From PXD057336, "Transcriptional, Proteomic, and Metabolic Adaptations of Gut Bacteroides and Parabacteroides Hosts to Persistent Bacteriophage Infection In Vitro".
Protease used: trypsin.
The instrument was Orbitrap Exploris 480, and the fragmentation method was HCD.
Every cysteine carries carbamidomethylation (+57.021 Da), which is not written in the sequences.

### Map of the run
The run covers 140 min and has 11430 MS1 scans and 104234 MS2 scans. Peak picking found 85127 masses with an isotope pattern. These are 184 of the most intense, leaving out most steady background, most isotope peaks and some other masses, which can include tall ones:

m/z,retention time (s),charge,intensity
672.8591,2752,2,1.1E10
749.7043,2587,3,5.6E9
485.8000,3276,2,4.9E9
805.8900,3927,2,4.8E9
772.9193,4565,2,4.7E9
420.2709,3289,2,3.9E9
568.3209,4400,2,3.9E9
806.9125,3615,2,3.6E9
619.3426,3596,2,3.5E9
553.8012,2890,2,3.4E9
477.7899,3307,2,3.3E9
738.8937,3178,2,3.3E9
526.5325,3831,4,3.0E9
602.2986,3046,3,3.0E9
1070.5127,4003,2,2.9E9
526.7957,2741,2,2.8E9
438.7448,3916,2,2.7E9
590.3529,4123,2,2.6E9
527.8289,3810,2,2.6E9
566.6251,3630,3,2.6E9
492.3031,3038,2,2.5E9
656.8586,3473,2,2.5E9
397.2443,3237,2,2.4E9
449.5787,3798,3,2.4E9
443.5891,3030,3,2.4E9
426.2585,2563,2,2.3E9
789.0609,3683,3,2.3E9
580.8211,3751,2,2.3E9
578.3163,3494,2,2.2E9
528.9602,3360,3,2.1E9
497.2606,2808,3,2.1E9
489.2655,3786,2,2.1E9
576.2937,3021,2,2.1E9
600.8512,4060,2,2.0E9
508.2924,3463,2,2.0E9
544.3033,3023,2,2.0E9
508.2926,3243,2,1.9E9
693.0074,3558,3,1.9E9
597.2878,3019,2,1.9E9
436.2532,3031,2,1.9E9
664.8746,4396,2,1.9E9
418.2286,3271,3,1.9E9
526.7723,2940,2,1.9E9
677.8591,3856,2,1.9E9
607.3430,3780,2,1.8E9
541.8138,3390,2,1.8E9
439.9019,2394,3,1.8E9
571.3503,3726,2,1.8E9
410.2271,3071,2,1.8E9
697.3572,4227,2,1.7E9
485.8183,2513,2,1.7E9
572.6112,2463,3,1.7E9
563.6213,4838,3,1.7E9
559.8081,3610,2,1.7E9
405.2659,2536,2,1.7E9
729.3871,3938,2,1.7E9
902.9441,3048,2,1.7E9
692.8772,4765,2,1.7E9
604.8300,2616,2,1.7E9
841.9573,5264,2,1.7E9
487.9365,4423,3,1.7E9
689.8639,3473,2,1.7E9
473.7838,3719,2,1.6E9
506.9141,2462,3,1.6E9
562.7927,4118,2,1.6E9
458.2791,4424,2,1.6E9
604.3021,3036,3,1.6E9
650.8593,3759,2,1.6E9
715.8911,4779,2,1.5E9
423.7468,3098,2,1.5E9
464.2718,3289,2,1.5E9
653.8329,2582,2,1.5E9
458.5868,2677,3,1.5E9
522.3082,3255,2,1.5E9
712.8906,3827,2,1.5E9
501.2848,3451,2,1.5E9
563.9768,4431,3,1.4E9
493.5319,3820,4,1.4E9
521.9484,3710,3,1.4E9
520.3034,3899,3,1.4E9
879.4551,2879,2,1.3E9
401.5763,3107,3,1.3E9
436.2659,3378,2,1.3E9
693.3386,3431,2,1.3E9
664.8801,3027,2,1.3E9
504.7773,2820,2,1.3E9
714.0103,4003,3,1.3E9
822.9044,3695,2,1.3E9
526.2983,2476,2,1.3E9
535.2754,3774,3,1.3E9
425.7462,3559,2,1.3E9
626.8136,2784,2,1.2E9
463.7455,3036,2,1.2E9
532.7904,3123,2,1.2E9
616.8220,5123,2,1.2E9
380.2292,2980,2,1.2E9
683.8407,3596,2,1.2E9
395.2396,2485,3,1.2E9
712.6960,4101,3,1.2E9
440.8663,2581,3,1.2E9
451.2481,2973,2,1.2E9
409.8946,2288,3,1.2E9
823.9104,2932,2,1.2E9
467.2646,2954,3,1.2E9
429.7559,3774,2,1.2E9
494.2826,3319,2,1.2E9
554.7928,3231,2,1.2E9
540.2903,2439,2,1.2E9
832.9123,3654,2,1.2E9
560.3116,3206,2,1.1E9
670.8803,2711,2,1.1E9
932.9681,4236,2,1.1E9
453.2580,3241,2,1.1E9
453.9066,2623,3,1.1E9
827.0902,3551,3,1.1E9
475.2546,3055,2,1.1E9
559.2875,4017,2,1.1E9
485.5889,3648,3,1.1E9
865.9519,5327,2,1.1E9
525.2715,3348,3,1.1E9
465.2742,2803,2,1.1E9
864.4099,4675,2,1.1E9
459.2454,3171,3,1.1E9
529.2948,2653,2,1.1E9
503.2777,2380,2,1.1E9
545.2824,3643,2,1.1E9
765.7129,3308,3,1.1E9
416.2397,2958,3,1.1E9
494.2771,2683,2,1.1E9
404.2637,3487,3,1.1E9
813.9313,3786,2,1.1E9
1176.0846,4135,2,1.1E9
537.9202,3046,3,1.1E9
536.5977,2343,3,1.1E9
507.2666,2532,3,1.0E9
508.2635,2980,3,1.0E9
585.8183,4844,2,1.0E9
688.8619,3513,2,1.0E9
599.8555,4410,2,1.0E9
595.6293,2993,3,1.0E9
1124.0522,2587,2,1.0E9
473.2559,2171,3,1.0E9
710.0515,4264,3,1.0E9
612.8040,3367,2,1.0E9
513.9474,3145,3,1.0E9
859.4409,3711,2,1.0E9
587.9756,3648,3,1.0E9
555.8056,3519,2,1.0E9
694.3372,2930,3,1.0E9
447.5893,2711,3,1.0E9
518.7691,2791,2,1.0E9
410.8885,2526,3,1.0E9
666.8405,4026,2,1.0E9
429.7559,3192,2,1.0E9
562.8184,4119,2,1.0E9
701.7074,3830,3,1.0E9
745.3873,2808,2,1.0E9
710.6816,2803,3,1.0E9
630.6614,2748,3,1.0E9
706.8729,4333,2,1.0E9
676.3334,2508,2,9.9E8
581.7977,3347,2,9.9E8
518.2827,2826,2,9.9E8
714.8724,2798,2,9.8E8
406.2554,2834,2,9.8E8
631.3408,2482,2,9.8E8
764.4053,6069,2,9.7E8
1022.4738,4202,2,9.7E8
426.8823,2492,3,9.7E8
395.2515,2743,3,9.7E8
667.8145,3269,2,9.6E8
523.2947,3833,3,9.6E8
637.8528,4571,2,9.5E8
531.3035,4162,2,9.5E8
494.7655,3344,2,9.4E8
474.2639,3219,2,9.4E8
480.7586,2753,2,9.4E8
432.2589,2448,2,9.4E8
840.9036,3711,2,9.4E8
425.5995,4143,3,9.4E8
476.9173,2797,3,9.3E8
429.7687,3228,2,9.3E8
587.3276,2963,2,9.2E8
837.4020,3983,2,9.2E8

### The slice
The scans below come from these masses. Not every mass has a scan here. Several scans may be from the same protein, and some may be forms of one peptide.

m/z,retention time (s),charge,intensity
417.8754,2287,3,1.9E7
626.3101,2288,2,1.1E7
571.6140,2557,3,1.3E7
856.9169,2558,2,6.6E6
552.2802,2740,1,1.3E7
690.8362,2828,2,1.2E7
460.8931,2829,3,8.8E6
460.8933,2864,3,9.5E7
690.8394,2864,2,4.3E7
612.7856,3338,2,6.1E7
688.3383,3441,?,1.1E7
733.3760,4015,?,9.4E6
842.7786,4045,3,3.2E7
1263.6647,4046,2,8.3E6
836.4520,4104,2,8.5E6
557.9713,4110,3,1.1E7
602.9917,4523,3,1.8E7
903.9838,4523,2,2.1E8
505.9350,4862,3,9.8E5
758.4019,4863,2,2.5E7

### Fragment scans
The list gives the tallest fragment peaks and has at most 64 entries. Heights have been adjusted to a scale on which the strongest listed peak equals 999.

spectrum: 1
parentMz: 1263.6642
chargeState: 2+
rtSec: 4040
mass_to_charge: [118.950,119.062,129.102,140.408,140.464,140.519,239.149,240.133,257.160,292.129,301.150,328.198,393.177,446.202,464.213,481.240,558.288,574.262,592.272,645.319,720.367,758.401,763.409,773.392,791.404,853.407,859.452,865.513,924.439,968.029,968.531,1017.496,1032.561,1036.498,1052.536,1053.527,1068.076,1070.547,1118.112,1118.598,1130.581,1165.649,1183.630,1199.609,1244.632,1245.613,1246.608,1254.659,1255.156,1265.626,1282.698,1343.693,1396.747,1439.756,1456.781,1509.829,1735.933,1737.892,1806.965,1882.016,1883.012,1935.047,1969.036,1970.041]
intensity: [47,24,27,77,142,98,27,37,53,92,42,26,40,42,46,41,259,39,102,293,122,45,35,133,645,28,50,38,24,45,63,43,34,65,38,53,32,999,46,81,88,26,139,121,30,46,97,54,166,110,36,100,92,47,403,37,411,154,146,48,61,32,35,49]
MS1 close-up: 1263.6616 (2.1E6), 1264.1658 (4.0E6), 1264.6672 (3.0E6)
Best match: YQTAQKAPEINVIPNTISPNEAK (99%)
Source protein: 3-keto-alpha-glucoside-1,2-lyase/3-keto-2-hydroxy-glucal hydratase domain-containing protein (BILFYP9_03919, A0A6N2WXM8, Bacteroides intestinalis)
Marked peaks: 129.102 is y1-H2O, 257.160 is QK internal, 292.129 is b2, 301.150 is QTA internal, 328.198 is AQK internal, 393.177 is b3, 446.202 is b4-H2O, 464.213 is b4, 558.288 is y5, 574.262 is b5-H2O, 592.272 is b5, 645.319 is y6, 720.367 is b6, 758.401 is y7, 763.409 is a7, 773.392 is b7-H2O, 791.404 is b7, 859.452 is y8, 968.029 is y18²⁺, 968.531 is y18²⁺ isotope, 1017.496 is b9, 1052.536 is y10-H2O, 1053.527 is y10-NH3, 1070.547 is y10, 1118.112 is y21²⁺, 1130.581 is b10, 1183.630 is y11, 1244.632 is b11, 1254.659 is p-H2O²⁺, 1255.156 is p-NH3²⁺, 1282.698 is y12, 1343.693 is b12, 1396.747 is y13, 1439.756 is b13-NH3, 1456.781 is b13, 1509.829 is y14, 1735.933 is y16, 1806.965 is y17, 1882.016 is b17, 1883.012 is b17 isotope, 1935.047 is y18, 1969.036 is b18, 1970.041 is b18 isotope

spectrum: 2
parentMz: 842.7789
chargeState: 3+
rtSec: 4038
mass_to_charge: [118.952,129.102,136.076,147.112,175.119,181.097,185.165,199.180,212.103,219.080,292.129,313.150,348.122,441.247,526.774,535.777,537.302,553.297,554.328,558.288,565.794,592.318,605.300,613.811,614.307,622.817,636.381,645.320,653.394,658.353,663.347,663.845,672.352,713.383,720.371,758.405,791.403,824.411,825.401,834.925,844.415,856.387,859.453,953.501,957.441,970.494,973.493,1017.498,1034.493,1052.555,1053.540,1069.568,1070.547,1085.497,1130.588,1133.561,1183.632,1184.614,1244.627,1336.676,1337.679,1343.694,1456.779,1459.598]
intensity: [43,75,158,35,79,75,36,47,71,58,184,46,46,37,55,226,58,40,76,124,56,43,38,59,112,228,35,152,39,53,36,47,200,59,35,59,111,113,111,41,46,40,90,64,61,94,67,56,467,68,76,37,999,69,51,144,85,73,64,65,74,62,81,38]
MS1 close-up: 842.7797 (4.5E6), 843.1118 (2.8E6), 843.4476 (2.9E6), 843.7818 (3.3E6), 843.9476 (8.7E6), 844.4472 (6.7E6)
Same neutral mass as scan 1, at another charge and at about the same time. The peaks in common include scan 1's b12, b13, y5, y6, y7, y8, y10 and y11.
Best match: YQTAQKAPEINVIPNTISPNEAK (99%)
Source protein: 3-keto-alpha-glucoside-1,2-lyase/3-keto-2-hydroxy-glucal hydratase domain-containing protein (BILFYP9_03919, A0A6N2WXM8, Bacteroides intestinalis)
Marked peaks: 129.102 is y1-H2O, 136.076 is imm(Y), 147.112 is y1, 212.103 is PN internal, 292.129 is b2, 313.150 is PNT internal, 526.774 is y10-H2O²⁺, 535.777 is y10²⁺, 553.297 is PEINV internal, 558.288 is y5, 565.794 is b10²⁺, 592.318 is y11²⁺, 613.811 is b11-H2O²⁺, 614.307 is b11-NH3²⁺, 622.817 is b11²⁺, 645.320 is y6, 663.347 is b12-H2O²⁺, 663.845 is b12-H2O²⁺ isotope, 672.352 is b12²⁺, 720.371 is b6, 758.405 is y7, 791.403 is b7, 859.453 is y8, 973.493 is y9, 1017.498 is b9, 1070.547 is y10, 1130.588 is b10, 1183.632 is y11, 1244.627 is b11, 1343.694 is b12, 1456.779 is b13

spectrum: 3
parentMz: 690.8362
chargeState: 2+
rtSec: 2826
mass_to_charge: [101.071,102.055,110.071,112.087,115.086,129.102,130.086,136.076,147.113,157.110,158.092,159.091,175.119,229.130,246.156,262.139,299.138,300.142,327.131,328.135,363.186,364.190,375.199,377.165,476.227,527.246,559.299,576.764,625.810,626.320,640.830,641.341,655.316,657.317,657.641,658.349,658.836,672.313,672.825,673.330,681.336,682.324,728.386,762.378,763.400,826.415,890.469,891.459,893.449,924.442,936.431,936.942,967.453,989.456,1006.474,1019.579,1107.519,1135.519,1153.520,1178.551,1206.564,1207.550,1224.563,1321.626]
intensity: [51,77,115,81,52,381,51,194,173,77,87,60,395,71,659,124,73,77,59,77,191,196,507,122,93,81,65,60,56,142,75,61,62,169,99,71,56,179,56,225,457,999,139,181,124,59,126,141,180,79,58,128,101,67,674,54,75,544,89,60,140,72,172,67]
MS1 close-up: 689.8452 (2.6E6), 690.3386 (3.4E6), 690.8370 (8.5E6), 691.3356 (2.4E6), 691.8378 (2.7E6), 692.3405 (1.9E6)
Best match: RAWSGGIYDEAR (99%)
Source protein: 3-keto-alpha-glucoside-1,2-lyase/3-keto-2-hydroxy-glucal hydratase domain-containing protein (BILFYP9_03919, A0A6N2WXM8, Bacteroides intestinalis)
Marked peaks: 102.055 is imm(E), 112.087 is imm(R-NH3), 136.076 is imm(Y), 157.110 is y1-H2O, 158.092 is y1-NH3, 159.091 is imm(W), 175.119 is y1, 229.130 is y2-NH3, 246.156 is y2, 375.199 is y3, 682.324 is p-NH3²⁺, 728.386 is b7, 891.459 is b8, 967.453 is y9, 989.456 is b9-NH3, 1006.474 is b9, 1107.519 is a10, 1135.519 is b10, 1153.520 is y10, 1206.564 is b11, 1207.550 is y11-NH3, 1224.563 is y11

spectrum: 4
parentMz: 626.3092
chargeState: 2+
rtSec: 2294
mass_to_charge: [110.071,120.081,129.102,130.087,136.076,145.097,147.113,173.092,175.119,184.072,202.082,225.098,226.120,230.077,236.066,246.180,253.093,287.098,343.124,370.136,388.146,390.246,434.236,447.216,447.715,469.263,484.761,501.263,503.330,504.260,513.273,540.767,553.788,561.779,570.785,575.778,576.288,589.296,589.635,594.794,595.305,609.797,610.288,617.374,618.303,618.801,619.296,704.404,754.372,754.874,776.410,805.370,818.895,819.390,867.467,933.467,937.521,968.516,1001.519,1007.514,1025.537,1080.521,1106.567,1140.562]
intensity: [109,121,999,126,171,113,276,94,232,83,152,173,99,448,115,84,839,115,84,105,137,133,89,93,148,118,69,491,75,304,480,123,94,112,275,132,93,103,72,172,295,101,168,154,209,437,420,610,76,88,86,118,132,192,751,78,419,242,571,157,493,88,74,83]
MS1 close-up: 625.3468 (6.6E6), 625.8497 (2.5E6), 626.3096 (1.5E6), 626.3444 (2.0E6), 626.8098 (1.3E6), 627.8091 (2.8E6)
Best match: TAFKNNEWNK (90%)
Source protein: 3-keto-alpha-glucoside-1,2-lyase/3-keto-2-hydroxy-glucal hydratase domain-containing protein (BILFYP9_03919, A0A6N2WXM8, Bacteroides intestinalis)
Marked peaks: 120.081 is imm(F), 129.102 is y1-H2O, 130.087 is y1-NH3, 145.097 is a2, 147.113 is y1, 173.092 is b2, 575.778 is y9²⁺, 576.288 is y4, 805.370 is b7

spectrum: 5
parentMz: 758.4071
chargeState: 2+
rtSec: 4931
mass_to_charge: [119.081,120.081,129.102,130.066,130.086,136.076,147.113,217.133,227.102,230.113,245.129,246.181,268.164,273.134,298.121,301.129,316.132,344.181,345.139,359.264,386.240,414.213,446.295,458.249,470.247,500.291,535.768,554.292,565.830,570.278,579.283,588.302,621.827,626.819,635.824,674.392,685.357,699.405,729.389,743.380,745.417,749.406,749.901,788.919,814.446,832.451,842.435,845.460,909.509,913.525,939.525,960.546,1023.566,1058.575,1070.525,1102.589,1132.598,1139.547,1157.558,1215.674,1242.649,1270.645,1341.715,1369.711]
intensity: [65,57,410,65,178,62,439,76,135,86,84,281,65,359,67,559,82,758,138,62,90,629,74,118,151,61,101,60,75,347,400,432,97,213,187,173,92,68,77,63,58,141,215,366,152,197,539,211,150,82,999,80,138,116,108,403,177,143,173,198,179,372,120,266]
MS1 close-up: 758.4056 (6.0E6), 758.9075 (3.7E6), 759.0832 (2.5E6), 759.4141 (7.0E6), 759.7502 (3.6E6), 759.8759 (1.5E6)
Best match: NWLYPLTQNPAAK (90%)
Source protein: 3-keto-alpha-glucoside-1,2-lyase/3-keto-2-hydroxy-glucal hydratase domain-containing protein (BILFYP9_03919, A0A6N2WXM8, Bacteroides intestinalis)
Marked peaks: 129.102 is y1-H2O, 130.086 is y1-NH3, 136.076 is imm(Y), 147.113 is y1, 273.134 is a2, 301.129 is b2, 386.240 is y4, 414.213 is b3, 554.292 is PLTQN internal, 729.389 is y7, 939.525 is y9, 1102.589 is y10, 1215.674 is y11
Apparently also in the isolation window: TQDIKLPSFDGLKSENIITR, charge 3, m/z 759.08; its peaks: 230.113 is b2, 345.139 is b3, 699.405 is b6, 745.417 is y6, 832.451 is y7, 960.546 is y8

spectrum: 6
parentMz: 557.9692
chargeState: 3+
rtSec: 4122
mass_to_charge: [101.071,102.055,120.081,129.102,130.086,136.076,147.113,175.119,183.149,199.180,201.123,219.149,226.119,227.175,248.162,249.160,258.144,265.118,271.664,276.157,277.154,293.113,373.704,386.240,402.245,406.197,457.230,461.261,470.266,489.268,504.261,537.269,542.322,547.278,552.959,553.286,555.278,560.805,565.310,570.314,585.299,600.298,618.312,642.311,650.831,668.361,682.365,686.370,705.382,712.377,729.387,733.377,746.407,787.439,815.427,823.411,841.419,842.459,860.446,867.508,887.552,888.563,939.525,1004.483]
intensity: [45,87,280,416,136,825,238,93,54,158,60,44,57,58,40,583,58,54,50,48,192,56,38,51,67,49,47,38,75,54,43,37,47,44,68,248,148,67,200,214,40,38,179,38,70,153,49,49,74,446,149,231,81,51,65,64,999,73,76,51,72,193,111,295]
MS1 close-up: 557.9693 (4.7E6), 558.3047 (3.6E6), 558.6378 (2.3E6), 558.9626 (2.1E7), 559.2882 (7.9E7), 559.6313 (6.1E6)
Against scan 5, the neutral mass is about 156.09 Da heavier. Shared peaks include that scan's y1, y4, y7 and y9.
Best match: RNWLYPLTQNPAAK (99%)
Source protein: 3-keto-alpha-glucoside-1,2-lyase/3-keto-2-hydroxy-glucal hydratase domain-containing protein (BILFYP9_03919, A0A6N2WXM8, Bacteroides intestinalis)
Marked peaks: 101.071 is imm(Q), 129.102 is y1-H2O, 130.086 is y1-NH3, 136.076 is imm(Y), 147.113 is y1, 201.123 is y2-NH3, 386.240 is y4, 457.230 is b3, 461.261 is y9-H2O²⁺, 470.266 is y9²⁺, 542.322 is a4, 553.286 is b4-NH3, 570.314 is b4, 705.382 is a5, 729.387 is y7, 733.377 is b5, 939.525 is y9

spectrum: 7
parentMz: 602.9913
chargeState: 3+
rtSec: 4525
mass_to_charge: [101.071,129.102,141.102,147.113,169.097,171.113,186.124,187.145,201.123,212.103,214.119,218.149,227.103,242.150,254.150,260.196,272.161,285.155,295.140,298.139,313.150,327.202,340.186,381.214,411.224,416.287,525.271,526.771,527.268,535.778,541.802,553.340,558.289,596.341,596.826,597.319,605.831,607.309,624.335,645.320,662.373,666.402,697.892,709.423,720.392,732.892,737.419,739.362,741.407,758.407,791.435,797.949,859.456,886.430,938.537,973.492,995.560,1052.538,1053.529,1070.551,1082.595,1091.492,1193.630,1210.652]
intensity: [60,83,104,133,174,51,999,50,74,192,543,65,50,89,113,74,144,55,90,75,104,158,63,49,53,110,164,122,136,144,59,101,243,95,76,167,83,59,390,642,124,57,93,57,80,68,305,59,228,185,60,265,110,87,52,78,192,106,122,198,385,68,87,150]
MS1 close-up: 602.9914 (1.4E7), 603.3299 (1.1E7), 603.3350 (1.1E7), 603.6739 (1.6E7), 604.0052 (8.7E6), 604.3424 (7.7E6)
Relative to scan 1, the neutral mass is about 719.36 Da lighter. Recurring here: scan 1's y5, y6, y7, y8 and y10. Shifted by that mass: scan 1's b9 to 298.139 (b3 here), b10 to 411.224 (b4 here), b11 to 525.271 (b5 here), b12 to 624.335 (b6 here), b13 to 737.419 (b7 here).
Best match: APEINVIPNTISPNEAK (99%)
Source protein: 3-keto-alpha-glucoside-1,2-lyase/3-keto-2-hydroxy-glucal hydratase domain-containing protein (BILFYP9_03919, A0A6N2WXM8, Bacteroides intestinalis)
Marked peaks: 129.102 is y1-H2O, 141.102 is a2, 147.113 is y1, 169.097 is b2, 201.123 is y2-NH3, 212.103 is PN internal, 218.149 is y2, 227.103 is PE internal, 295.140 is PNT-H2O internal, 298.139 is b3, 313.150 is PNT internal, 340.186 is PEI internal, 411.224 is b4, 525.271 is b5, 526.771 is y10-H2O²⁺, 527.268 is y10-NH3²⁺, 535.778 is y10²⁺, 558.289 is y5, 596.341 is a6, 597.319 is p-NH3³⁺, 607.309 is b6-NH3, 624.335 is b6, 645.320 is y6, 709.423 is a7, 720.392 is b7-NH3, 737.419 is b7, 758.407 is y7, 859.456 is y8, 973.492 is y9, 1052.538 is y10-H2O, 1053.529 is y10-NH3, 1070.551 is y10
Apparently also in the isolation window: NVISALQSGGNTLHGVLK, charge 3, m/z 603.34; its peaks: 214.119 is b2, 260.196 is y2, 327.202 is b3, 416.287 is y4, 938.537 is y9, 995.560 is y10, 1082.595 is y11, 1210.652 is y12

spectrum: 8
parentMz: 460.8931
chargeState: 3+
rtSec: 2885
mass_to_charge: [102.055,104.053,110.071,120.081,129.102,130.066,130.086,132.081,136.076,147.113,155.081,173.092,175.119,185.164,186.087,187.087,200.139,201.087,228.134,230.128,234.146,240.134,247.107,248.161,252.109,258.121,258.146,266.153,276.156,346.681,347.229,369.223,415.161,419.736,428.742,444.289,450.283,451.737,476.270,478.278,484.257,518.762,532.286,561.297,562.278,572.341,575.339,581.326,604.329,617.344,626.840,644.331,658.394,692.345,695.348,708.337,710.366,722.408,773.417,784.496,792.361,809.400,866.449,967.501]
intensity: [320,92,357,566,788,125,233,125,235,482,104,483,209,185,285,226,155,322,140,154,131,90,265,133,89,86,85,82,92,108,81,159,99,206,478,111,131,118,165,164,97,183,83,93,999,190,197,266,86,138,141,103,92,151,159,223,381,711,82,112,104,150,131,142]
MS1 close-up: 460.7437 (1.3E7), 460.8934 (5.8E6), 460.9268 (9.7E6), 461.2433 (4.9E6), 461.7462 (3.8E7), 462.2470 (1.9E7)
Best match: AWSGGIYDEARR (90%)
Source protein: 3-keto-alpha-glucoside-1,2-lyase/3-keto-2-hydroxy-glucal hydratase domain-containing protein (BILFYP9_03919, A0A6N2WXM8, Bacteroides intestinalis)
Marked peaks: 102.055 is imm(E), 136.076 is imm(Y), 175.119 is y1, 230.128 is a2, 258.121 is b2, 266.153 is y4²⁺, 518.762 is y9²⁺, 562.278 is y10²⁺, 792.361 is y6-NH3
Apparently also in the isolation window: KSVVTGVEMFRK, charge 3, m/z 460.92; its peaks: 147.113 is y1, 450.283 is y3, 572.341 is b6, 581.326 is y4, 710.366 is y5, 866.449 is y7, 967.501 is y8

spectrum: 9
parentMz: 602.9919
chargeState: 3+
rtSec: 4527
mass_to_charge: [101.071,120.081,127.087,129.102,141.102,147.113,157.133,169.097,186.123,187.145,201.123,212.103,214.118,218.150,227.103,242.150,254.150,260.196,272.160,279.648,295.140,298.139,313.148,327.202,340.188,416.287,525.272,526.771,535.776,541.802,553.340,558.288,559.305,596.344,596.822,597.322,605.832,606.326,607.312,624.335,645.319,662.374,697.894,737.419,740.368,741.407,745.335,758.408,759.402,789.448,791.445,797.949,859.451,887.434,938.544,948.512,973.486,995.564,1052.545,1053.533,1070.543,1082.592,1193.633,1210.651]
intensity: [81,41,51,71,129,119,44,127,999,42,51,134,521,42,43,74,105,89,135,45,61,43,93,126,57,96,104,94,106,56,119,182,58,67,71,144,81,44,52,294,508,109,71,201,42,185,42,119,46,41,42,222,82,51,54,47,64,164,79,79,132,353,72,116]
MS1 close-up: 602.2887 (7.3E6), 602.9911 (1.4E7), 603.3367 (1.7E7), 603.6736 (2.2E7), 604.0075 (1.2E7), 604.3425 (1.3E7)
Same precursor as scan 7 and at about the same time. The peaks in common include that scan's y2, y5, y6, y7, y8, y9, y10 and y10²⁺.
Best match: APEINVIPNTISPNEAK (99%)
Source protein: 3-keto-alpha-glucoside-1,2-lyase/3-keto-2-hydroxy-glucal hydratase domain-containing protein (BILFYP9_03919, A0A6N2WXM8, Bacteroides intestinalis)
Marked peaks: 129.102 is y1-H2O, 141.102 is a2, 147.113 is y1, 169.097 is b2, 201.123 is y2-NH3, 218.150 is y2, 279.648 is y5²⁺, 295.140 is PNT-H2O internal, 298.139 is b3, 313.148 is PNT internal, 340.188 is PEI internal, 525.272 is b5, 526.771 is y10-H2O²⁺, 535.776 is y10²⁺, 558.288 is y5, 596.344 is a6, 606.326 is b6-H2O, 607.312 is b6-NH3, 624.335 is b6, 645.319 is y6, 737.419 is b7, 758.408 is y7, 859.451 is y8, 948.512 is b9, 973.486 is y9, 1052.545 is y10-H2O, 1070.543 is y10
Apparently also in the isolation window: NVISALQSGGNTLHGVLK, charge 3, m/z 603.34; its peaks: 214.118 is b2, 260.196 is y2, 327.202 is b3, 416.287 is y4, 938.544 is y9, 995.564 is y10, 1082.592 is y11, 1210.651 is y12

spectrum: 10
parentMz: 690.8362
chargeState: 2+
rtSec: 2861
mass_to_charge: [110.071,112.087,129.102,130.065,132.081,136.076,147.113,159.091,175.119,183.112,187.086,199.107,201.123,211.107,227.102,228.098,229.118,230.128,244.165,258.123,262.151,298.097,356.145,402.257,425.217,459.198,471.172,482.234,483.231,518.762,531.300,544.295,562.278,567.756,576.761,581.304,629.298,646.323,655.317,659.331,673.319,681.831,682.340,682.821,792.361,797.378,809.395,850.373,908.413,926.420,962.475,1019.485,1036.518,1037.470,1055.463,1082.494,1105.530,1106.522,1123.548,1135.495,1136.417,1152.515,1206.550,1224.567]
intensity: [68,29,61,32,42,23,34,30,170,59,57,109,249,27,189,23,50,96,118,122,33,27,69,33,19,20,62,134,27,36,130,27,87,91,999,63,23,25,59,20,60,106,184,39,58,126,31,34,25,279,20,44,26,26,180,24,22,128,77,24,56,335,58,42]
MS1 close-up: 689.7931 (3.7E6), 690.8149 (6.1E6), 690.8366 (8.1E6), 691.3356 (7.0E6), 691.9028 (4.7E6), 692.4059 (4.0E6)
Same neutral mass as scan 8, at another charge and at about the same time. Recurring here: scan 8's b2, y1, y9²⁺ and y10²⁺.
Best match: AWSGGIYDEARR (99%)
Source protein: 3-keto-alpha-glucoside-1,2-lyase/3-keto-2-hydroxy-glucal hydratase domain-containing protein (BILFYP9_03919, A0A6N2WXM8, Bacteroides intestinalis)
Marked peaks: 112.087 is imm(R-NH3), 136.076 is imm(Y), 159.091 is imm(W), 175.119 is y1, 230.128 is a2, 258.123 is b2, 402.257 is y3, 459.198 is b5, 518.762 is y9²⁺, 531.300 is y4, 562.278 is y10²⁺, 629.298 is y5-NH3, 646.323 is y5, 655.317 is y11²⁺, 681.831 is p-H2O²⁺, 792.361 is y6-NH3, 809.395 is y6, 850.373 is b8, 962.475 is y8-NH3, 1019.485 is y9-NH3, 1036.518 is y9, 1105.530 is y10-H2O, 1106.522 is y10-NH3, 1123.548 is y10, 1206.550 is b11
Apparently also in the isolation window: EVPEEDTVGYSR, charge 2, m/z 690.81; its peaks: 229.118 is b2, 262.151 is y2, 425.217 is y3, 482.234 is y4, 581.304 is y5, 797.378 is y7, 926.420 is y8, 1055.463 is y9, 1152.515 is y10

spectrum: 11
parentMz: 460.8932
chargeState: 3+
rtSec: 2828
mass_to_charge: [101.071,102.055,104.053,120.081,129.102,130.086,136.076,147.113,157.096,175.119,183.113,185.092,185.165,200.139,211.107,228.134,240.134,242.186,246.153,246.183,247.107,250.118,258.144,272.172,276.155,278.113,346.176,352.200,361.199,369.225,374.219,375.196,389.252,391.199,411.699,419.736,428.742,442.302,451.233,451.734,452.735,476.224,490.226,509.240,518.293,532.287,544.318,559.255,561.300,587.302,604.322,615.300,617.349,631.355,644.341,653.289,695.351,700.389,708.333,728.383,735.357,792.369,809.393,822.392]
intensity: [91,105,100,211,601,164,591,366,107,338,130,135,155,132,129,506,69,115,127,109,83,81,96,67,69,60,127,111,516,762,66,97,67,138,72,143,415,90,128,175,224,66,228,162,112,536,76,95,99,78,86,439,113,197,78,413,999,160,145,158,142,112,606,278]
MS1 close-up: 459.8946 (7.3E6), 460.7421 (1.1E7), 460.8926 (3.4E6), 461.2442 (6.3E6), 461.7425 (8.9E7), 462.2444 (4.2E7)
Same neutral mass as scan 3, at another charge and at about the same time. The peaks in common include scan 3's b7, y1, y2 and y3.
Best match: RAWSGGIYDEAR (99%)
Source protein: 3-keto-alpha-glucoside-1,2-lyase/3-keto-2-hydroxy-glucal hydratase domain-containing protein (BILFYP9_03919, A0A6N2WXM8, Bacteroides intestinalis)
Marked peaks: 102.055 is imm(E), 136.076 is imm(Y), 175.119 is y1, 246.153 is y2, 375.196 is y3, 490.226 is y4, 559.255 is b10-H2O²⁺, 587.302 is a6, 615.300 is b6, 653.289 is y5, 700.389 is a7, 728.383 is b7
Apparently also in the isolation window: INYYPPR, charge 2, m/z 461.74; its peaks: 228.134 is b2, 272.172 is y2, 369.225 is y3, 391.199 is b3, 532.287 is y4, 695.351 is y5, 809.393 is y6

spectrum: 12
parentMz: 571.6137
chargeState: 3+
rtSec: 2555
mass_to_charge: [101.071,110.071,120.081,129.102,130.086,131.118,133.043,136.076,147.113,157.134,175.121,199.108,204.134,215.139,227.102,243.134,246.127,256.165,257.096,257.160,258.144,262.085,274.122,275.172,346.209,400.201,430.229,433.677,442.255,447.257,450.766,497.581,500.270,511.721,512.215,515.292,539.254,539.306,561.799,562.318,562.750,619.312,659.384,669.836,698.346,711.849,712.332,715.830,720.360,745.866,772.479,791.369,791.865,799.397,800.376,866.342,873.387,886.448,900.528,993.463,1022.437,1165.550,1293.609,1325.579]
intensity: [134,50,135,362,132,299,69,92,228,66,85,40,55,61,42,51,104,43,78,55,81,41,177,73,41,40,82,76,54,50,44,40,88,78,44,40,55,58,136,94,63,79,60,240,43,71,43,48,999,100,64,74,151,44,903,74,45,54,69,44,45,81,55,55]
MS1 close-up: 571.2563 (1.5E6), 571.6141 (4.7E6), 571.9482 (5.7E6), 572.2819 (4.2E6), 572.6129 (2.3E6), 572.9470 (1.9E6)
Best match: ICTTDVERYQTAQK (99%)
Source protein: 3-keto-alpha-glucoside-1,2-lyase/3-keto-2-hydroxy-glucal hydratase domain-containing protein (BILFYP9_03919, A0A6N2WXM8, Bacteroides intestinalis)
Marked peaks: 101.071 is imm(Q), 129.102 is y1-H2O, 130.086 is y1-NH3, 133.043 is imm(C(cam)), 136.076 is imm(Y), 147.113 is y1, 246.127 is a2, 257.160 is y2-H2O, 258.144 is y2-NH3, 262.085 is CT internal, 274.122 is b2, 275.172 is y2, 346.209 is y3, 430.229 is y4-NH3, 447.257 is y4, 561.799 is y9²⁺, 619.312 is y10²⁺, 669.836 is y11²⁺, 711.849 is y12-NH3²⁺, 720.360 is y12²⁺, 791.369 is y13-H2O²⁺, 791.865 is y13-NH3²⁺, 800.376 is y13²⁺

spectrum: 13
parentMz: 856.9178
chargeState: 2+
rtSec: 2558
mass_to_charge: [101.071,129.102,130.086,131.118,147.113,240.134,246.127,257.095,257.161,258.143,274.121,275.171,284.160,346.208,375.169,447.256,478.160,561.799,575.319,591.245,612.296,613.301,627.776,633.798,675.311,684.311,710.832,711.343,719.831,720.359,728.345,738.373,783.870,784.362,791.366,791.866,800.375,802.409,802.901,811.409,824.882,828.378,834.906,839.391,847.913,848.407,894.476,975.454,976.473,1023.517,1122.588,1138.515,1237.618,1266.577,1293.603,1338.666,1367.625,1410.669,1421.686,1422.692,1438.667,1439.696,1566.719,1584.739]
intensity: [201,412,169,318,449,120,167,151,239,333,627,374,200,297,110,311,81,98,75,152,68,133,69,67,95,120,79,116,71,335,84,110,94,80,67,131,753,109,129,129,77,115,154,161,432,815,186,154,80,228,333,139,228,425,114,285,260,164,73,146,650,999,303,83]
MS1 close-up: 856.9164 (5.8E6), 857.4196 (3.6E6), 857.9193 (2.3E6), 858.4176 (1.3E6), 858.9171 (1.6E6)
Same neutral mass as scan 12, at another charge and at about the same time. Shared peaks include that scan's b2, y1, y2, y3, y4, y9²⁺, y12²⁺ and y13²⁺.
Best match: ICTTDVERYQTAQK (99%)
Source protein: 3-keto-alpha-glucoside-1,2-lyase/3-keto-2-hydroxy-glucal hydratase domain-containing protein (BILFYP9_03919, A0A6N2WXM8, Bacteroides intestinalis)
Marked peaks: 101.071 is imm(Q), 129.102 is y1-H2O, 130.086 is y1-NH3, 147.113 is y1, 246.127 is a2, 257.161 is y2-H2O, 258.143 is y2-NH3, 274.121 is b2, 275.171 is y2, 346.208 is y3, 375.169 is b3, 447.256 is y4, 478.160 is CTTD internal, 561.799 is y9²⁺, 575.319 is y5, 591.245 is b5, 633.798 is b10²⁺, 675.311 is b11-H2O²⁺, 684.311 is b11²⁺, 710.832 is b12-H2O²⁺, 719.831 is b12²⁺, 720.359 is y12²⁺, 738.373 is y6, 783.870 is b13²⁺, 791.366 is y13-H2O²⁺, 791.866 is y13-NH3²⁺, 800.375 is y13²⁺, 847.913 is p-H2O²⁺, 848.407 is p-NH3²⁺, 894.476 is y7, 975.454 is b8, 1023.517 is y8, 1122.588 is y9, 1138.515 is b9, 1237.618 is y10, 1266.577 is b10, 1338.666 is y11, 1367.625 is b11, 1410.669 is a12, 1421.686 is y12-H2O, 1422.692 is y12-NH3, 1438.667 is b12, 1439.696 is y12, 1566.719 is b13

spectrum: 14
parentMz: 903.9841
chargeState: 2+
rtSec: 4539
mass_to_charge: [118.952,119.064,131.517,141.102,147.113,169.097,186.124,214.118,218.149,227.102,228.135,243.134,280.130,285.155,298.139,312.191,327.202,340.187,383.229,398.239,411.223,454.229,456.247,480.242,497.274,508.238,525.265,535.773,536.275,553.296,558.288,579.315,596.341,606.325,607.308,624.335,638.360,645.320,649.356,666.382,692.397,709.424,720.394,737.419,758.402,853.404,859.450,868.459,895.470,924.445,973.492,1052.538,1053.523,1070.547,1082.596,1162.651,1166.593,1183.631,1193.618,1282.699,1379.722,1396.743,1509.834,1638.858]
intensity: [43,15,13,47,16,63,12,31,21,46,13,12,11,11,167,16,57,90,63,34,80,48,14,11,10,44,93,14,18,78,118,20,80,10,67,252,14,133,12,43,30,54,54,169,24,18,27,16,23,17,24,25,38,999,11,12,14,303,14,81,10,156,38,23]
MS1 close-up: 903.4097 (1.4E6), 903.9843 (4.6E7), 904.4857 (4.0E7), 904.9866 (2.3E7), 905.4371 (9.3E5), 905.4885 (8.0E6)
The same neutral mass as scan 9, in a different charge state and at about the same time. The peaks in common include scan 9's y2, y5, y6, y7, y8, y9, y10 and y10²⁺.
Best match: APEINVIPNTISPNEAK (99%)
Source protein: 3-keto-alpha-glucoside-1,2-lyase/3-keto-2-hydroxy-glucal hydratase domain-containing protein (BILFYP9_03919, A0A6N2WXM8, Bacteroides intestinalis)
Marked peaks: 141.102 is a2, 147.113 is y1, 169.097 is b2, 186.124 is NV-CO internal, 214.118 is NV internal, 218.149 is y2, 227.102 is PE internal, 228.135 is IN internal, 243.134 is EI internal, 280.130 is b3-H2O, 298.139 is b3, 327.202 is INV internal, 340.187 is PEI internal, 383.229 is a4, 411.223 is b4, 454.229 is PEIN internal, 456.247 is EINV internal, 497.274 is a5, 508.238 is b5-NH3, 525.265 is b5, 535.773 is y10²⁺, 553.296 is PEINV internal, 558.288 is y5, 596.341 is a6, 606.325 is b6-H2O, 607.308 is b6-NH3, 624.335 is b6, 645.320 is y6, 666.382 is PEINVI internal, 709.424 is a7, 720.394 is b7-NH3, 737.419 is b7, 758.402 is y7, 859.450 is y8, 868.459 is y16²⁺, 895.470 is p-NH3²⁺, 973.492 is y9, 1052.538 is y10-H2O, 1053.523 is y10-NH3, 1070.547 is y10, 1162.651 is b11, 1166.593 is y11-NH3, 1183.631 is y11, 1282.699 is y12, 1379.722 is y13-NH3, 1396.743 is y13, 1509.834 is y14, 1638.858 is y15

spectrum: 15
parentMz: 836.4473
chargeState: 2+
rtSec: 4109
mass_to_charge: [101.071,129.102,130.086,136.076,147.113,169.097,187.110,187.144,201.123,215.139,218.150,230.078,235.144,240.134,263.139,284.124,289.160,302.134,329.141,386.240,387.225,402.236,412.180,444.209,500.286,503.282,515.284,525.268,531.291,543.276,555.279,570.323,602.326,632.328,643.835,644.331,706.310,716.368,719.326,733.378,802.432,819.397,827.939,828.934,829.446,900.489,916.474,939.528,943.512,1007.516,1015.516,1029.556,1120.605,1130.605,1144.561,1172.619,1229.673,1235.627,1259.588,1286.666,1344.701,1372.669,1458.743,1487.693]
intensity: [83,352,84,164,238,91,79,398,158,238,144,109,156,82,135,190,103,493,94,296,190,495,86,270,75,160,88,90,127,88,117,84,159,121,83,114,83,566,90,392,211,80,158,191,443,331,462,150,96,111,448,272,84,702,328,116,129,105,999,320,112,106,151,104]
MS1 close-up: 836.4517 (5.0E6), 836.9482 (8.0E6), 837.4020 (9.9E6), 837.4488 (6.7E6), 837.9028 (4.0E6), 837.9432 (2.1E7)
Same neutral mass as scan 6, in a different charge state and at about the same time. The peaks in common include that scan's b5, y1, y4 and y9.
Best match: RNWLYPLTQNPAAK (90%)
Source protein: 3-keto-alpha-glucoside-1,2-lyase/3-keto-2-hydroxy-glucal hydratase domain-containing protein (BILFYP9_03919, A0A6N2WXM8, Bacteroides intestinalis)
Marked peaks: 101.071 is imm(Q), 129.102 is y1-H2O, 130.086 is y1-NH3, 136.076 is imm(Y), 147.113 is y1, 201.123 is y2-NH3, 218.150 is y2, 386.240 is y4, 500.286 is y5, 643.835 is b10²⁺, 644.331 is b10²⁺ isotope, 733.378 is b5, 827.939 is p-NH3²⁺, 939.528 is y9, 943.512 is b7, 1172.619 is b9, 1286.666 is b10
Apparently also in the isolation window: VSDIDEDAINAEINR, charge 2, m/z 837.39; its peaks: 289.160 is y2, 302.134 is b3, 531.291 is y4, 602.326 is y5, 716.368 is y6, 900.489 is y8, 1015.516 is y9, 1144.561 is y10, 1259.588 is y11, 1372.669 is y12, 1487.693 is y13

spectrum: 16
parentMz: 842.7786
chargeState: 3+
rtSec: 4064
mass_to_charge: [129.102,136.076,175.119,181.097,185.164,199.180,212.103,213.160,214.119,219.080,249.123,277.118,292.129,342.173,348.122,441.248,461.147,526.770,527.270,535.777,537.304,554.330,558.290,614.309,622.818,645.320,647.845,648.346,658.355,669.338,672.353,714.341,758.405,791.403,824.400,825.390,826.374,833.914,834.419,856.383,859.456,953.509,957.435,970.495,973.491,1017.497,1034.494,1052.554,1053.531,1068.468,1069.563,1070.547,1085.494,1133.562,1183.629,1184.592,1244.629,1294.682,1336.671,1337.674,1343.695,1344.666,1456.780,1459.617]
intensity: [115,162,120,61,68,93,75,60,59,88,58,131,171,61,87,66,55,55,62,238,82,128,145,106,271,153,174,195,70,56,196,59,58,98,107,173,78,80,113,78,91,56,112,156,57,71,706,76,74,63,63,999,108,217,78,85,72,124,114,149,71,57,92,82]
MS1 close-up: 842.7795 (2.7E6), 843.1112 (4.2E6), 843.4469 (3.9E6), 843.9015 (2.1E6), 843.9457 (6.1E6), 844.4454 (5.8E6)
The same neutral mass as scan 1, at another charge and at about the same time. Recurring here: that scan's b12, b13, y5, y6, y7, y8, y10 and y11.
Best match: YQTAQKAPEINVIPNTISPNEAK (99%)
Source protein: 3-keto-alpha-glucoside-1,2-lyase/3-keto-2-hydroxy-glucal hydratase domain-containing protein (BILFYP9_03919, A0A6N2WXM8, Bacteroides intestinalis)
Marked peaks: 129.102 is y1-H2O, 136.076 is imm(Y), 185.164 is VI-CO internal, 212.103 is PN internal, 213.160 is VI internal, 214.119 is NV internal, 292.129 is b2, 526.770 is y10-H2O²⁺, 527.270 is y10-NH3²⁺, 535.777 is y10²⁺, 558.290 is y5, 614.309 is b11-NH3²⁺, 622.818 is b11²⁺, 645.320 is y6, 672.353 is b12²⁺, 758.405 is y7, 791.403 is b7, 859.456 is y8, 973.491 is y9, 1017.497 is b9, 1053.531 is y10-NH3, 1070.547 is y10, 1183.629 is y11, 1244.629 is b11, 1343.695 is b12, 1456.780 is b13

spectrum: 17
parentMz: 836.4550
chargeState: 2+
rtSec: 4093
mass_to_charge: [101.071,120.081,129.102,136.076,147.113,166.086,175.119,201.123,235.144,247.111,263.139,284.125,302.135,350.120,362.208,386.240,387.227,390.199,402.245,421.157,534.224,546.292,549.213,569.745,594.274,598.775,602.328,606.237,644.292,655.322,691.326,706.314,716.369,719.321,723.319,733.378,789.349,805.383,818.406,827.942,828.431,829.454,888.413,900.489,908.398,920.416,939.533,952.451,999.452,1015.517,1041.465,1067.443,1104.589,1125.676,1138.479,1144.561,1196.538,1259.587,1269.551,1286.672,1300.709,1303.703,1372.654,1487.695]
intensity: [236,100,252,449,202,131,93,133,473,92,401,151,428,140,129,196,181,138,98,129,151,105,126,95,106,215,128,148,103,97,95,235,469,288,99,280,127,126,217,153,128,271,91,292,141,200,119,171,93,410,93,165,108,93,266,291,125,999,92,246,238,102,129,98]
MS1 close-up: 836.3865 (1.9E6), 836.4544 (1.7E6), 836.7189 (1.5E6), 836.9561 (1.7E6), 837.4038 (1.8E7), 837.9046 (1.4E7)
Same neutral mass as scan 6, at another charge and at about the same time. Shared peaks include that scan's b5, y1, y4 and y9.
Best match: RNWLYPLTQNPAAK (60%)
Source protein: 3-keto-alpha-glucoside-1,2-lyase/3-keto-2-hydroxy-glucal hydratase domain-containing protein (BILFYP9_03919, A0A6N2WXM8, Bacteroides intestinalis), if the peptide is right
Marked peaks: 101.071 is imm(Q), 129.102 is y1-H2O, 136.076 is imm(Y), 147.113 is y1, 201.123 is y2-NH3, 386.240 is y4, 733.378 is b5, 827.942 is p-NH3²⁺, 939.533 is y9, 1286.672 is b10
Apparently also in the isolation window: VSDIDEDAINAEINR, charge 2, m/z 837.40; its peaks: 175.119 is y1, 302.135 is b3, 402.245 is y3, 602.328 is y5, 716.369 is y6, 829.454 is y7, 900.489 is y8, 1015.517 is y9, 1144.561 is y10, 1259.587 is y11, 1487.695 is y13

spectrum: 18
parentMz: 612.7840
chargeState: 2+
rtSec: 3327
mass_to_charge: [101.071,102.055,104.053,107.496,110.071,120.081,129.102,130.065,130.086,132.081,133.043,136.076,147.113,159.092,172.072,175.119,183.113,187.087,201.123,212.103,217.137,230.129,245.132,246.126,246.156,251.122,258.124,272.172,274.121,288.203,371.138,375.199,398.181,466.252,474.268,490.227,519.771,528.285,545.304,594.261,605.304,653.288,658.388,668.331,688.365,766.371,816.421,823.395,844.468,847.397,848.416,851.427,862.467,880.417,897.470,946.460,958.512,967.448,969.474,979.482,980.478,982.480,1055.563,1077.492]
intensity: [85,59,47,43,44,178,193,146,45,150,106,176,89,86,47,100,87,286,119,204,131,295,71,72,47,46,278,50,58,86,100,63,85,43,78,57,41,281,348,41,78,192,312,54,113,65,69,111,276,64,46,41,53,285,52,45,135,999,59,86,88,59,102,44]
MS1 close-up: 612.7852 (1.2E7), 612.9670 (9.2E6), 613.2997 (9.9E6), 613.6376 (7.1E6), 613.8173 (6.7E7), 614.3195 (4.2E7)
Relative to scan 11, the neutral mass is about 156.10 Da lighter. Shared peaks include that scan's y1, y2, y3, y4 and y5.
Best match: AWSGGIYDEAR (99%)
Source protein: 3-keto-alpha-glucoside-1,2-lyase/3-keto-2-hydroxy-glucal hydratase domain-containing protein (BILFYP9_03919, A0A6N2WXM8, Bacteroides intestinalis)
Marked peaks: 102.055 is imm(E), 136.076 is imm(Y), 159.092 is imm(W), 175.119 is y1, 230.129 is a2, 246.156 is y2, 258.124 is b2, 375.199 is y3, 490.227 is y4, 653.288 is y5, 766.371 is y6, 823.395 is y7, 880.417 is y8, 967.448 is y9

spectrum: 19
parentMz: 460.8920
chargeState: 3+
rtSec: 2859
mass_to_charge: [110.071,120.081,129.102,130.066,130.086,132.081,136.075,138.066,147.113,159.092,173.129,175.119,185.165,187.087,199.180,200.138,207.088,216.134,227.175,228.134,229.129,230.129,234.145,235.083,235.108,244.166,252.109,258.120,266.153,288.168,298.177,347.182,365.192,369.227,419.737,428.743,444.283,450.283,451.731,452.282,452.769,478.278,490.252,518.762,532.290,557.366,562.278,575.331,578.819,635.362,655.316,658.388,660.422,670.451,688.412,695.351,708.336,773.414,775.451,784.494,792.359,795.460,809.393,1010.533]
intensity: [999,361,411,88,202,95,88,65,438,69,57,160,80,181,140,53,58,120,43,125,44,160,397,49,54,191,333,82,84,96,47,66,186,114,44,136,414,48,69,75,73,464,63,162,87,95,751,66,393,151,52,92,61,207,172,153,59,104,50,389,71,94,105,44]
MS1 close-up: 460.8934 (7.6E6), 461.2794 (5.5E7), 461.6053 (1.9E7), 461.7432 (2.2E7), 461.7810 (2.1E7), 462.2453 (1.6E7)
Same precursor as scan 8 and at about the same time. Recurring here: that scan's y1, y4²⁺, y9²⁺ and y10²⁺.
Best match: AWSGGIYDEARR (99%)
Source protein: 3-keto-alpha-glucoside-1,2-lyase/3-keto-2-hydroxy-glucal hydratase domain-containing protein (BILFYP9_03919, A0A6N2WXM8, Bacteroides intestinalis)
Marked peaks: 136.075 is imm(Y), 159.092 is imm(W), 175.119 is y1, 230.129 is a2, 266.153 is y4²⁺, 490.252 is y8²⁺, 518.762 is y9²⁺, 562.278 is y10²⁺, 655.316 is y11²⁺, 792.359 is y6-NH3, 809.393 is y6
Apparently also in the isolation window: HNILPLSK, charge 2, m/z 461.28; its peaks: 147.113 is y1, 234.145 is y2, 252.109 is b2, 365.192 is b3, 444.283 is y4, 478.278 is b4, 557.366 is y5, 575.331 is b5, 670.451 is y6, 688.412 is b6, 784.494 is y7

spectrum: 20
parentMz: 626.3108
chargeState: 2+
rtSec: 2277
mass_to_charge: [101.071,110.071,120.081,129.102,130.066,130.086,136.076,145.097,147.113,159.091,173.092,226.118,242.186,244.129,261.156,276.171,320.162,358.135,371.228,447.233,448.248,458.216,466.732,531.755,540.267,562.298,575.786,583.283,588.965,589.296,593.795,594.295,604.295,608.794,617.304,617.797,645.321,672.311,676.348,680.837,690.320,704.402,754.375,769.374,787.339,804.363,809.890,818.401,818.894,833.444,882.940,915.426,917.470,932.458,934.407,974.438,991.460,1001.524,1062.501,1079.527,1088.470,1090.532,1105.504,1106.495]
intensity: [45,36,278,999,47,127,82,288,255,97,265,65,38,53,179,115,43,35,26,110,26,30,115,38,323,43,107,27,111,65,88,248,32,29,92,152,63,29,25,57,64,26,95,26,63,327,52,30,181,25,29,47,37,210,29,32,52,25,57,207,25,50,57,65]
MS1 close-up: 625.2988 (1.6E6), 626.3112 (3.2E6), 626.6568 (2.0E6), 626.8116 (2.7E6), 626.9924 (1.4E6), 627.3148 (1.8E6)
Same precursor as scan 4 and at about the same time. Shared peaks include that scan's b2, y1 and y9²⁺.
Best match: TAFKNNEWNK (99%)
Source protein: 3-keto-alpha-glucoside-1,2-lyase/3-keto-2-hydroxy-glucal hydratase domain-containing protein (BILFYP9_03919, A0A6N2WXM8, Bacteroides intestinalis)
Marked peaks: 120.081 is imm(F), 129.102 is y1-H2O, 130.086 is y1-NH3, 145.097 is a2, 147.113 is y1, 159.091 is imm(W), 173.092 is b2, 244.129 is y2-NH3, 261.156 is y2, 276.171 is FK internal, 320.162 is b3, 358.135 is NNE internal, 447.233 is y3, 458.216 is y7-NH3²⁺, 466.732 is y7²⁺, 531.755 is y8-NH3²⁺, 540.267 is y8²⁺, 562.298 is b5, 575.786 is y9²⁺, 617.304 is p-H2O²⁺, 617.797 is p-NH3²⁺, 672.311 is y5-H2O, 690.320 is y5, 787.339 is y6-NH3, 804.363 is y6, 915.426 is y7-NH3, 932.458 is y7, 974.438 is b8-NH3, 991.460 is b8, 1062.501 is y8-NH3, 1079.527 is y8, 1088.470 is b9-NH3, 1105.504 is b9

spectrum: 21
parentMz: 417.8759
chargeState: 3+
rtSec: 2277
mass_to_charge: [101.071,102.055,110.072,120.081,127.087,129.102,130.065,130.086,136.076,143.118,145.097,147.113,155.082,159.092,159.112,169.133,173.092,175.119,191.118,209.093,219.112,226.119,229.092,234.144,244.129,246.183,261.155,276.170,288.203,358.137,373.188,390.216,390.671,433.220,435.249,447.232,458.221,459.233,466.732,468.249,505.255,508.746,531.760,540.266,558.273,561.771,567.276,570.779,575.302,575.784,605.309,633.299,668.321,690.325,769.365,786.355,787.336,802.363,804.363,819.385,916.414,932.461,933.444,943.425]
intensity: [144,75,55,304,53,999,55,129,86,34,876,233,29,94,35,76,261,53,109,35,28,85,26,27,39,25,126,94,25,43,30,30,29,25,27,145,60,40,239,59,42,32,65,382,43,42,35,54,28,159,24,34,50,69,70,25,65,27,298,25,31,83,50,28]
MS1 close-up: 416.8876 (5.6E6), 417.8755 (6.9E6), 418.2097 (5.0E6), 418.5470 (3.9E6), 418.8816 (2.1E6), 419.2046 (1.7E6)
The same neutral mass as scan 20, in a different charge state and at about the same time. Recurring here: that scan's y2, y3, y5, y6, y7, y7²⁺, y8²⁺ and y9²⁺.
Best match: TAFKNNEWNK (99%)
Source protein: 3-keto-alpha-glucoside-1,2-lyase/3-keto-2-hydroxy-glucal hydratase domain-containing protein (BILFYP9_03919, A0A6N2WXM8, Bacteroides intestinalis)
Marked peaks: 102.055 is imm(E), 120.081 is imm(F), 129.102 is y1-H2O, 130.086 is y1-NH3, 145.097 is a2, 147.113 is y1, 155.082 is b2-H2O, 159.092 is imm(W), 173.092 is b2, 191.118 is AF-CO internal, 219.112 is AF internal, 229.092 is NN internal, 244.129 is y2-NH3, 261.155 is y2, 276.170 is FK internal, 358.137 is NNE internal, 390.216 is FKN internal, 447.232 is y3, 458.221 is y7-NH3²⁺, 466.732 is y7²⁺, 540.266 is y8²⁺, 567.276 is y9-NH3²⁺, 575.784 is y9²⁺, 690.325 is y5, 786.355 is y6-H2O, 787.336 is y6-NH3, 804.363 is y6, 932.461 is y7

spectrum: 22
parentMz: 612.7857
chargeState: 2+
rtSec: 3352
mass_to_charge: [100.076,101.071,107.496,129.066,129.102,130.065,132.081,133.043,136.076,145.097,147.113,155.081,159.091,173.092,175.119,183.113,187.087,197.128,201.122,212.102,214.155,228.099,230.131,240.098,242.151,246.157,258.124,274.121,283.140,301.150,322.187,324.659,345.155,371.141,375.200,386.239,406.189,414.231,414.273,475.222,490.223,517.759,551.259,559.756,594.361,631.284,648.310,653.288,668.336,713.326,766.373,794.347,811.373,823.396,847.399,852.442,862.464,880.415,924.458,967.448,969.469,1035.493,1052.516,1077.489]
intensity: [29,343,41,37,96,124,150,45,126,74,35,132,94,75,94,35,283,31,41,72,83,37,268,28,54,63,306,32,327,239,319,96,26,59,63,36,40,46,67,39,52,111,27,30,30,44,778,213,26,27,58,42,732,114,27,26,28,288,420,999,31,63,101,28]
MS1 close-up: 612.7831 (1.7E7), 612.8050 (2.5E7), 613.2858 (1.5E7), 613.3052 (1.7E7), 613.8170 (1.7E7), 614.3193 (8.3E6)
Same precursor as scan 18 and at about the same time. Recurring here: scan 18's y2, y3, y4, y5, y6, y7, y8 and y9.
Best match: AWSGGIYDEAR (99%)
Source protein: 3-keto-alpha-glucoside-1,2-lyase/3-keto-2-hydroxy-glucal hydratase domain-containing protein (BILFYP9_03919, A0A6N2WXM8, Bacteroides intestinalis)
Marked peaks: 136.076 is imm(Y), 159.091 is imm(W), 175.119 is y1, 230.131 is a2, 246.157 is y2, 258.124 is b2, 345.155 is b3, 375.200 is y3, 475.222 is y9-H2O²⁺, 490.223 is y4, 653.288 is y5, 766.373 is y6, 823.396 is y7, 880.415 is y8, 967.448 is y9
Apparently also in the isolation window: ATQIYPNDFR, charge 2, m/z 612.80; its peaks: 173.092 is b2, 301.150 is b3, 322.187 is y2, 551.259 is y4, 648.310 is y5, 811.373 is y6, 924.458 is y7, 1052.516 is y8

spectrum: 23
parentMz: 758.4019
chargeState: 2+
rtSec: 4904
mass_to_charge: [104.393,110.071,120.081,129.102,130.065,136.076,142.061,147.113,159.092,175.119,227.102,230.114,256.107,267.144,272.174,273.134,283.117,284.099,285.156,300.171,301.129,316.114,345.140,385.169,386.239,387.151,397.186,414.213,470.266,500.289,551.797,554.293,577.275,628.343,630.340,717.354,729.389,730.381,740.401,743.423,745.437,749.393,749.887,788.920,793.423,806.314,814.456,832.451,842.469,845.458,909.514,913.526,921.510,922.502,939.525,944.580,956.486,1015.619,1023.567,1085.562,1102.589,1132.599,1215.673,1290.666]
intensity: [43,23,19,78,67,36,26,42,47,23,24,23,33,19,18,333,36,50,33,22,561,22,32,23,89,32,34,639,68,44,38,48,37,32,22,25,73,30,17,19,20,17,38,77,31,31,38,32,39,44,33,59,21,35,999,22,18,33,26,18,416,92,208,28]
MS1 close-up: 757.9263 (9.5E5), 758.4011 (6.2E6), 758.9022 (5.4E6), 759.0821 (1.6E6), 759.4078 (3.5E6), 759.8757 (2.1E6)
Same precursor as scan 5 and at about the same time. Shared peaks include that scan's b2, b3, y1, y4, y7, y9, y10 and y11.
Best match: NWLYPLTQNPAAK (99%)
Source protein: 3-keto-alpha-glucoside-1,2-lyase/3-keto-2-hydroxy-glucal hydratase domain-containing protein (BILFYP9_03919, A0A6N2WXM8, Bacteroides intestinalis)
Marked peaks: 129.102 is y1-H2O, 136.076 is imm(Y), 147.113 is y1, 159.092 is imm(W), 230.114 is TQ internal, 272.174 is WL-CO internal, 273.134 is a2, 283.117 is b2-H2O, 284.099 is b2-NH3, 300.171 is WL internal, 301.129 is b2, 386.239 is y4, 397.186 is b3-NH3, 414.213 is b3, 470.266 is y9²⁺, 551.797 is y10²⁺, 554.293 is PLTQN internal, 577.275 is b4, 628.343 is y6, 729.389 is y7, 749.393 is p-H2O²⁺, 749.887 is p-NH3²⁺, 842.469 is y8, 921.510 is y9-H2O, 922.502 is y9-NH3, 939.525 is y9, 1085.562 is y10-NH3, 1102.589 is y10, 1215.673 is y11

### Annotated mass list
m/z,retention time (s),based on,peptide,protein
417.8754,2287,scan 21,TAFKNNEWNK,"3-keto-alpha-glucoside-1,2-lyase/3-keto-2-hydroxy-glucal hydratase domain-containing protein (A0A6N2WXM8)"
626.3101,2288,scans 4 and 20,TAFKNNEWNK,"3-keto-alpha-glucoside-1,2-lyase/3-keto-2-hydroxy-glucal hydratase domain-containing protein (A0A6N2WXM8)"
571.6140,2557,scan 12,ICTTDVERYQTAQK,"3-keto-alpha-glucoside-1,2-lyase/3-keto-2-hydroxy-glucal hydratase domain-containing protein (A0A6N2WXM8)"
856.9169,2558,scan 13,ICTTDVERYQTAQK,"3-keto-alpha-glucoside-1,2-lyase/3-keto-2-hydroxy-glucal hydratase domain-containing protein (A0A6N2WXM8)"
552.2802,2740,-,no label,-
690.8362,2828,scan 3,RAWSGGIYDEAR,"3-keto-alpha-glucoside-1,2-lyase/3-keto-2-hydroxy-glucal hydratase domain-containing protein (A0A6N2WXM8)"
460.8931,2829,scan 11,RAWSGGIYDEAR,"3-keto-alpha-glucoside-1,2-lyase/3-keto-2-hydroxy-glucal hydratase domain-containing protein (A0A6N2WXM8)"
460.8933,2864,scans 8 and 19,AWSGGIYDEARR,"3-keto-alpha-glucoside-1,2-lyase/3-keto-2-hydroxy-glucal hydratase domain-containing protein (A0A6N2WXM8)"
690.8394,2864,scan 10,AWSGGIYDEARR,"3-keto-alpha-glucoside-1,2-lyase/3-keto-2-hydroxy-glucal hydratase domain-containing protein (A0A6N2WXM8)"
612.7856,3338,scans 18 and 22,AWSGGIYDEAR,"3-keto-alpha-glucoside-1,2-lyase/3-keto-2-hydroxy-glucal hydratase domain-containing protein (A0A6N2WXM8)"
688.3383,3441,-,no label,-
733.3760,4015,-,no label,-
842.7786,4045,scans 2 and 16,YQTAQKAPEINVIPNTISPNEAK,"3-keto-alpha-glucoside-1,2-lyase/3-keto-2-hydroxy-glucal hydratase domain-containing protein (A0A6N2WXM8)"
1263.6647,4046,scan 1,YQTAQKAPEINVIPNTISPNEAK,"3-keto-alpha-glucoside-1,2-lyase/3-keto-2-hydroxy-glucal hydratase domain-containing protein (A0A6N2WXM8)"
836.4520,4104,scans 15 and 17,RNWLYPLTQNPAAK,"3-keto-alpha-glucoside-1,2-lyase/3-keto-2-hydroxy-glucal hydratase domain-containing protein (A0A6N2WXM8)"
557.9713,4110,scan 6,RNWLYPLTQNPAAK,"3-keto-alpha-glucoside-1,2-lyase/3-keto-2-hydroxy-glucal hydratase domain-containing protein (A0A6N2WXM8)"
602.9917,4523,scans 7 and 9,APEINVIPNTISPNEAK,"3-keto-alpha-glucoside-1,2-lyase/3-keto-2-hydroxy-glucal hydratase domain-containing protein (A0A6N2WXM8)"
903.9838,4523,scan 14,APEINVIPNTISPNEAK,"3-keto-alpha-glucoside-1,2-lyase/3-keto-2-hydroxy-glucal hydratase domain-containing protein (A0A6N2WXM8)"
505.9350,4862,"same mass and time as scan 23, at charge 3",NWLYPLTQNPAAK,"3-keto-alpha-glucoside-1,2-lyase/3-keto-2-hydroxy-glucal hydratase domain-containing protein (A0A6N2WXM8)"
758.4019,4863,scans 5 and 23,NWLYPLTQNPAAK,"3-keto-alpha-glucoside-1,2-lyase/3-keto-2-hydroxy-glucal hydratase domain-containing protein (A0A6N2WXM8)"

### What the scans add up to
- Scans 1, 2, 3, 4, 5, 6, 7, 8, 9, 10, 11, 12, 13, 14, 15, 16, 18, 19, 20, 21, 22 and 23: 9 peptides of 3-keto-alpha-glucoside-1,2-lyase/3-keto-2-hydroxy-glucal hydratase domain-containing protein (BILFYP9_03919, A0A6N2WXM8, Bacteroides intestinalis). These scans cover residues 115-150 and 206-236 of its 446 residues. Scan 17 may belong here too.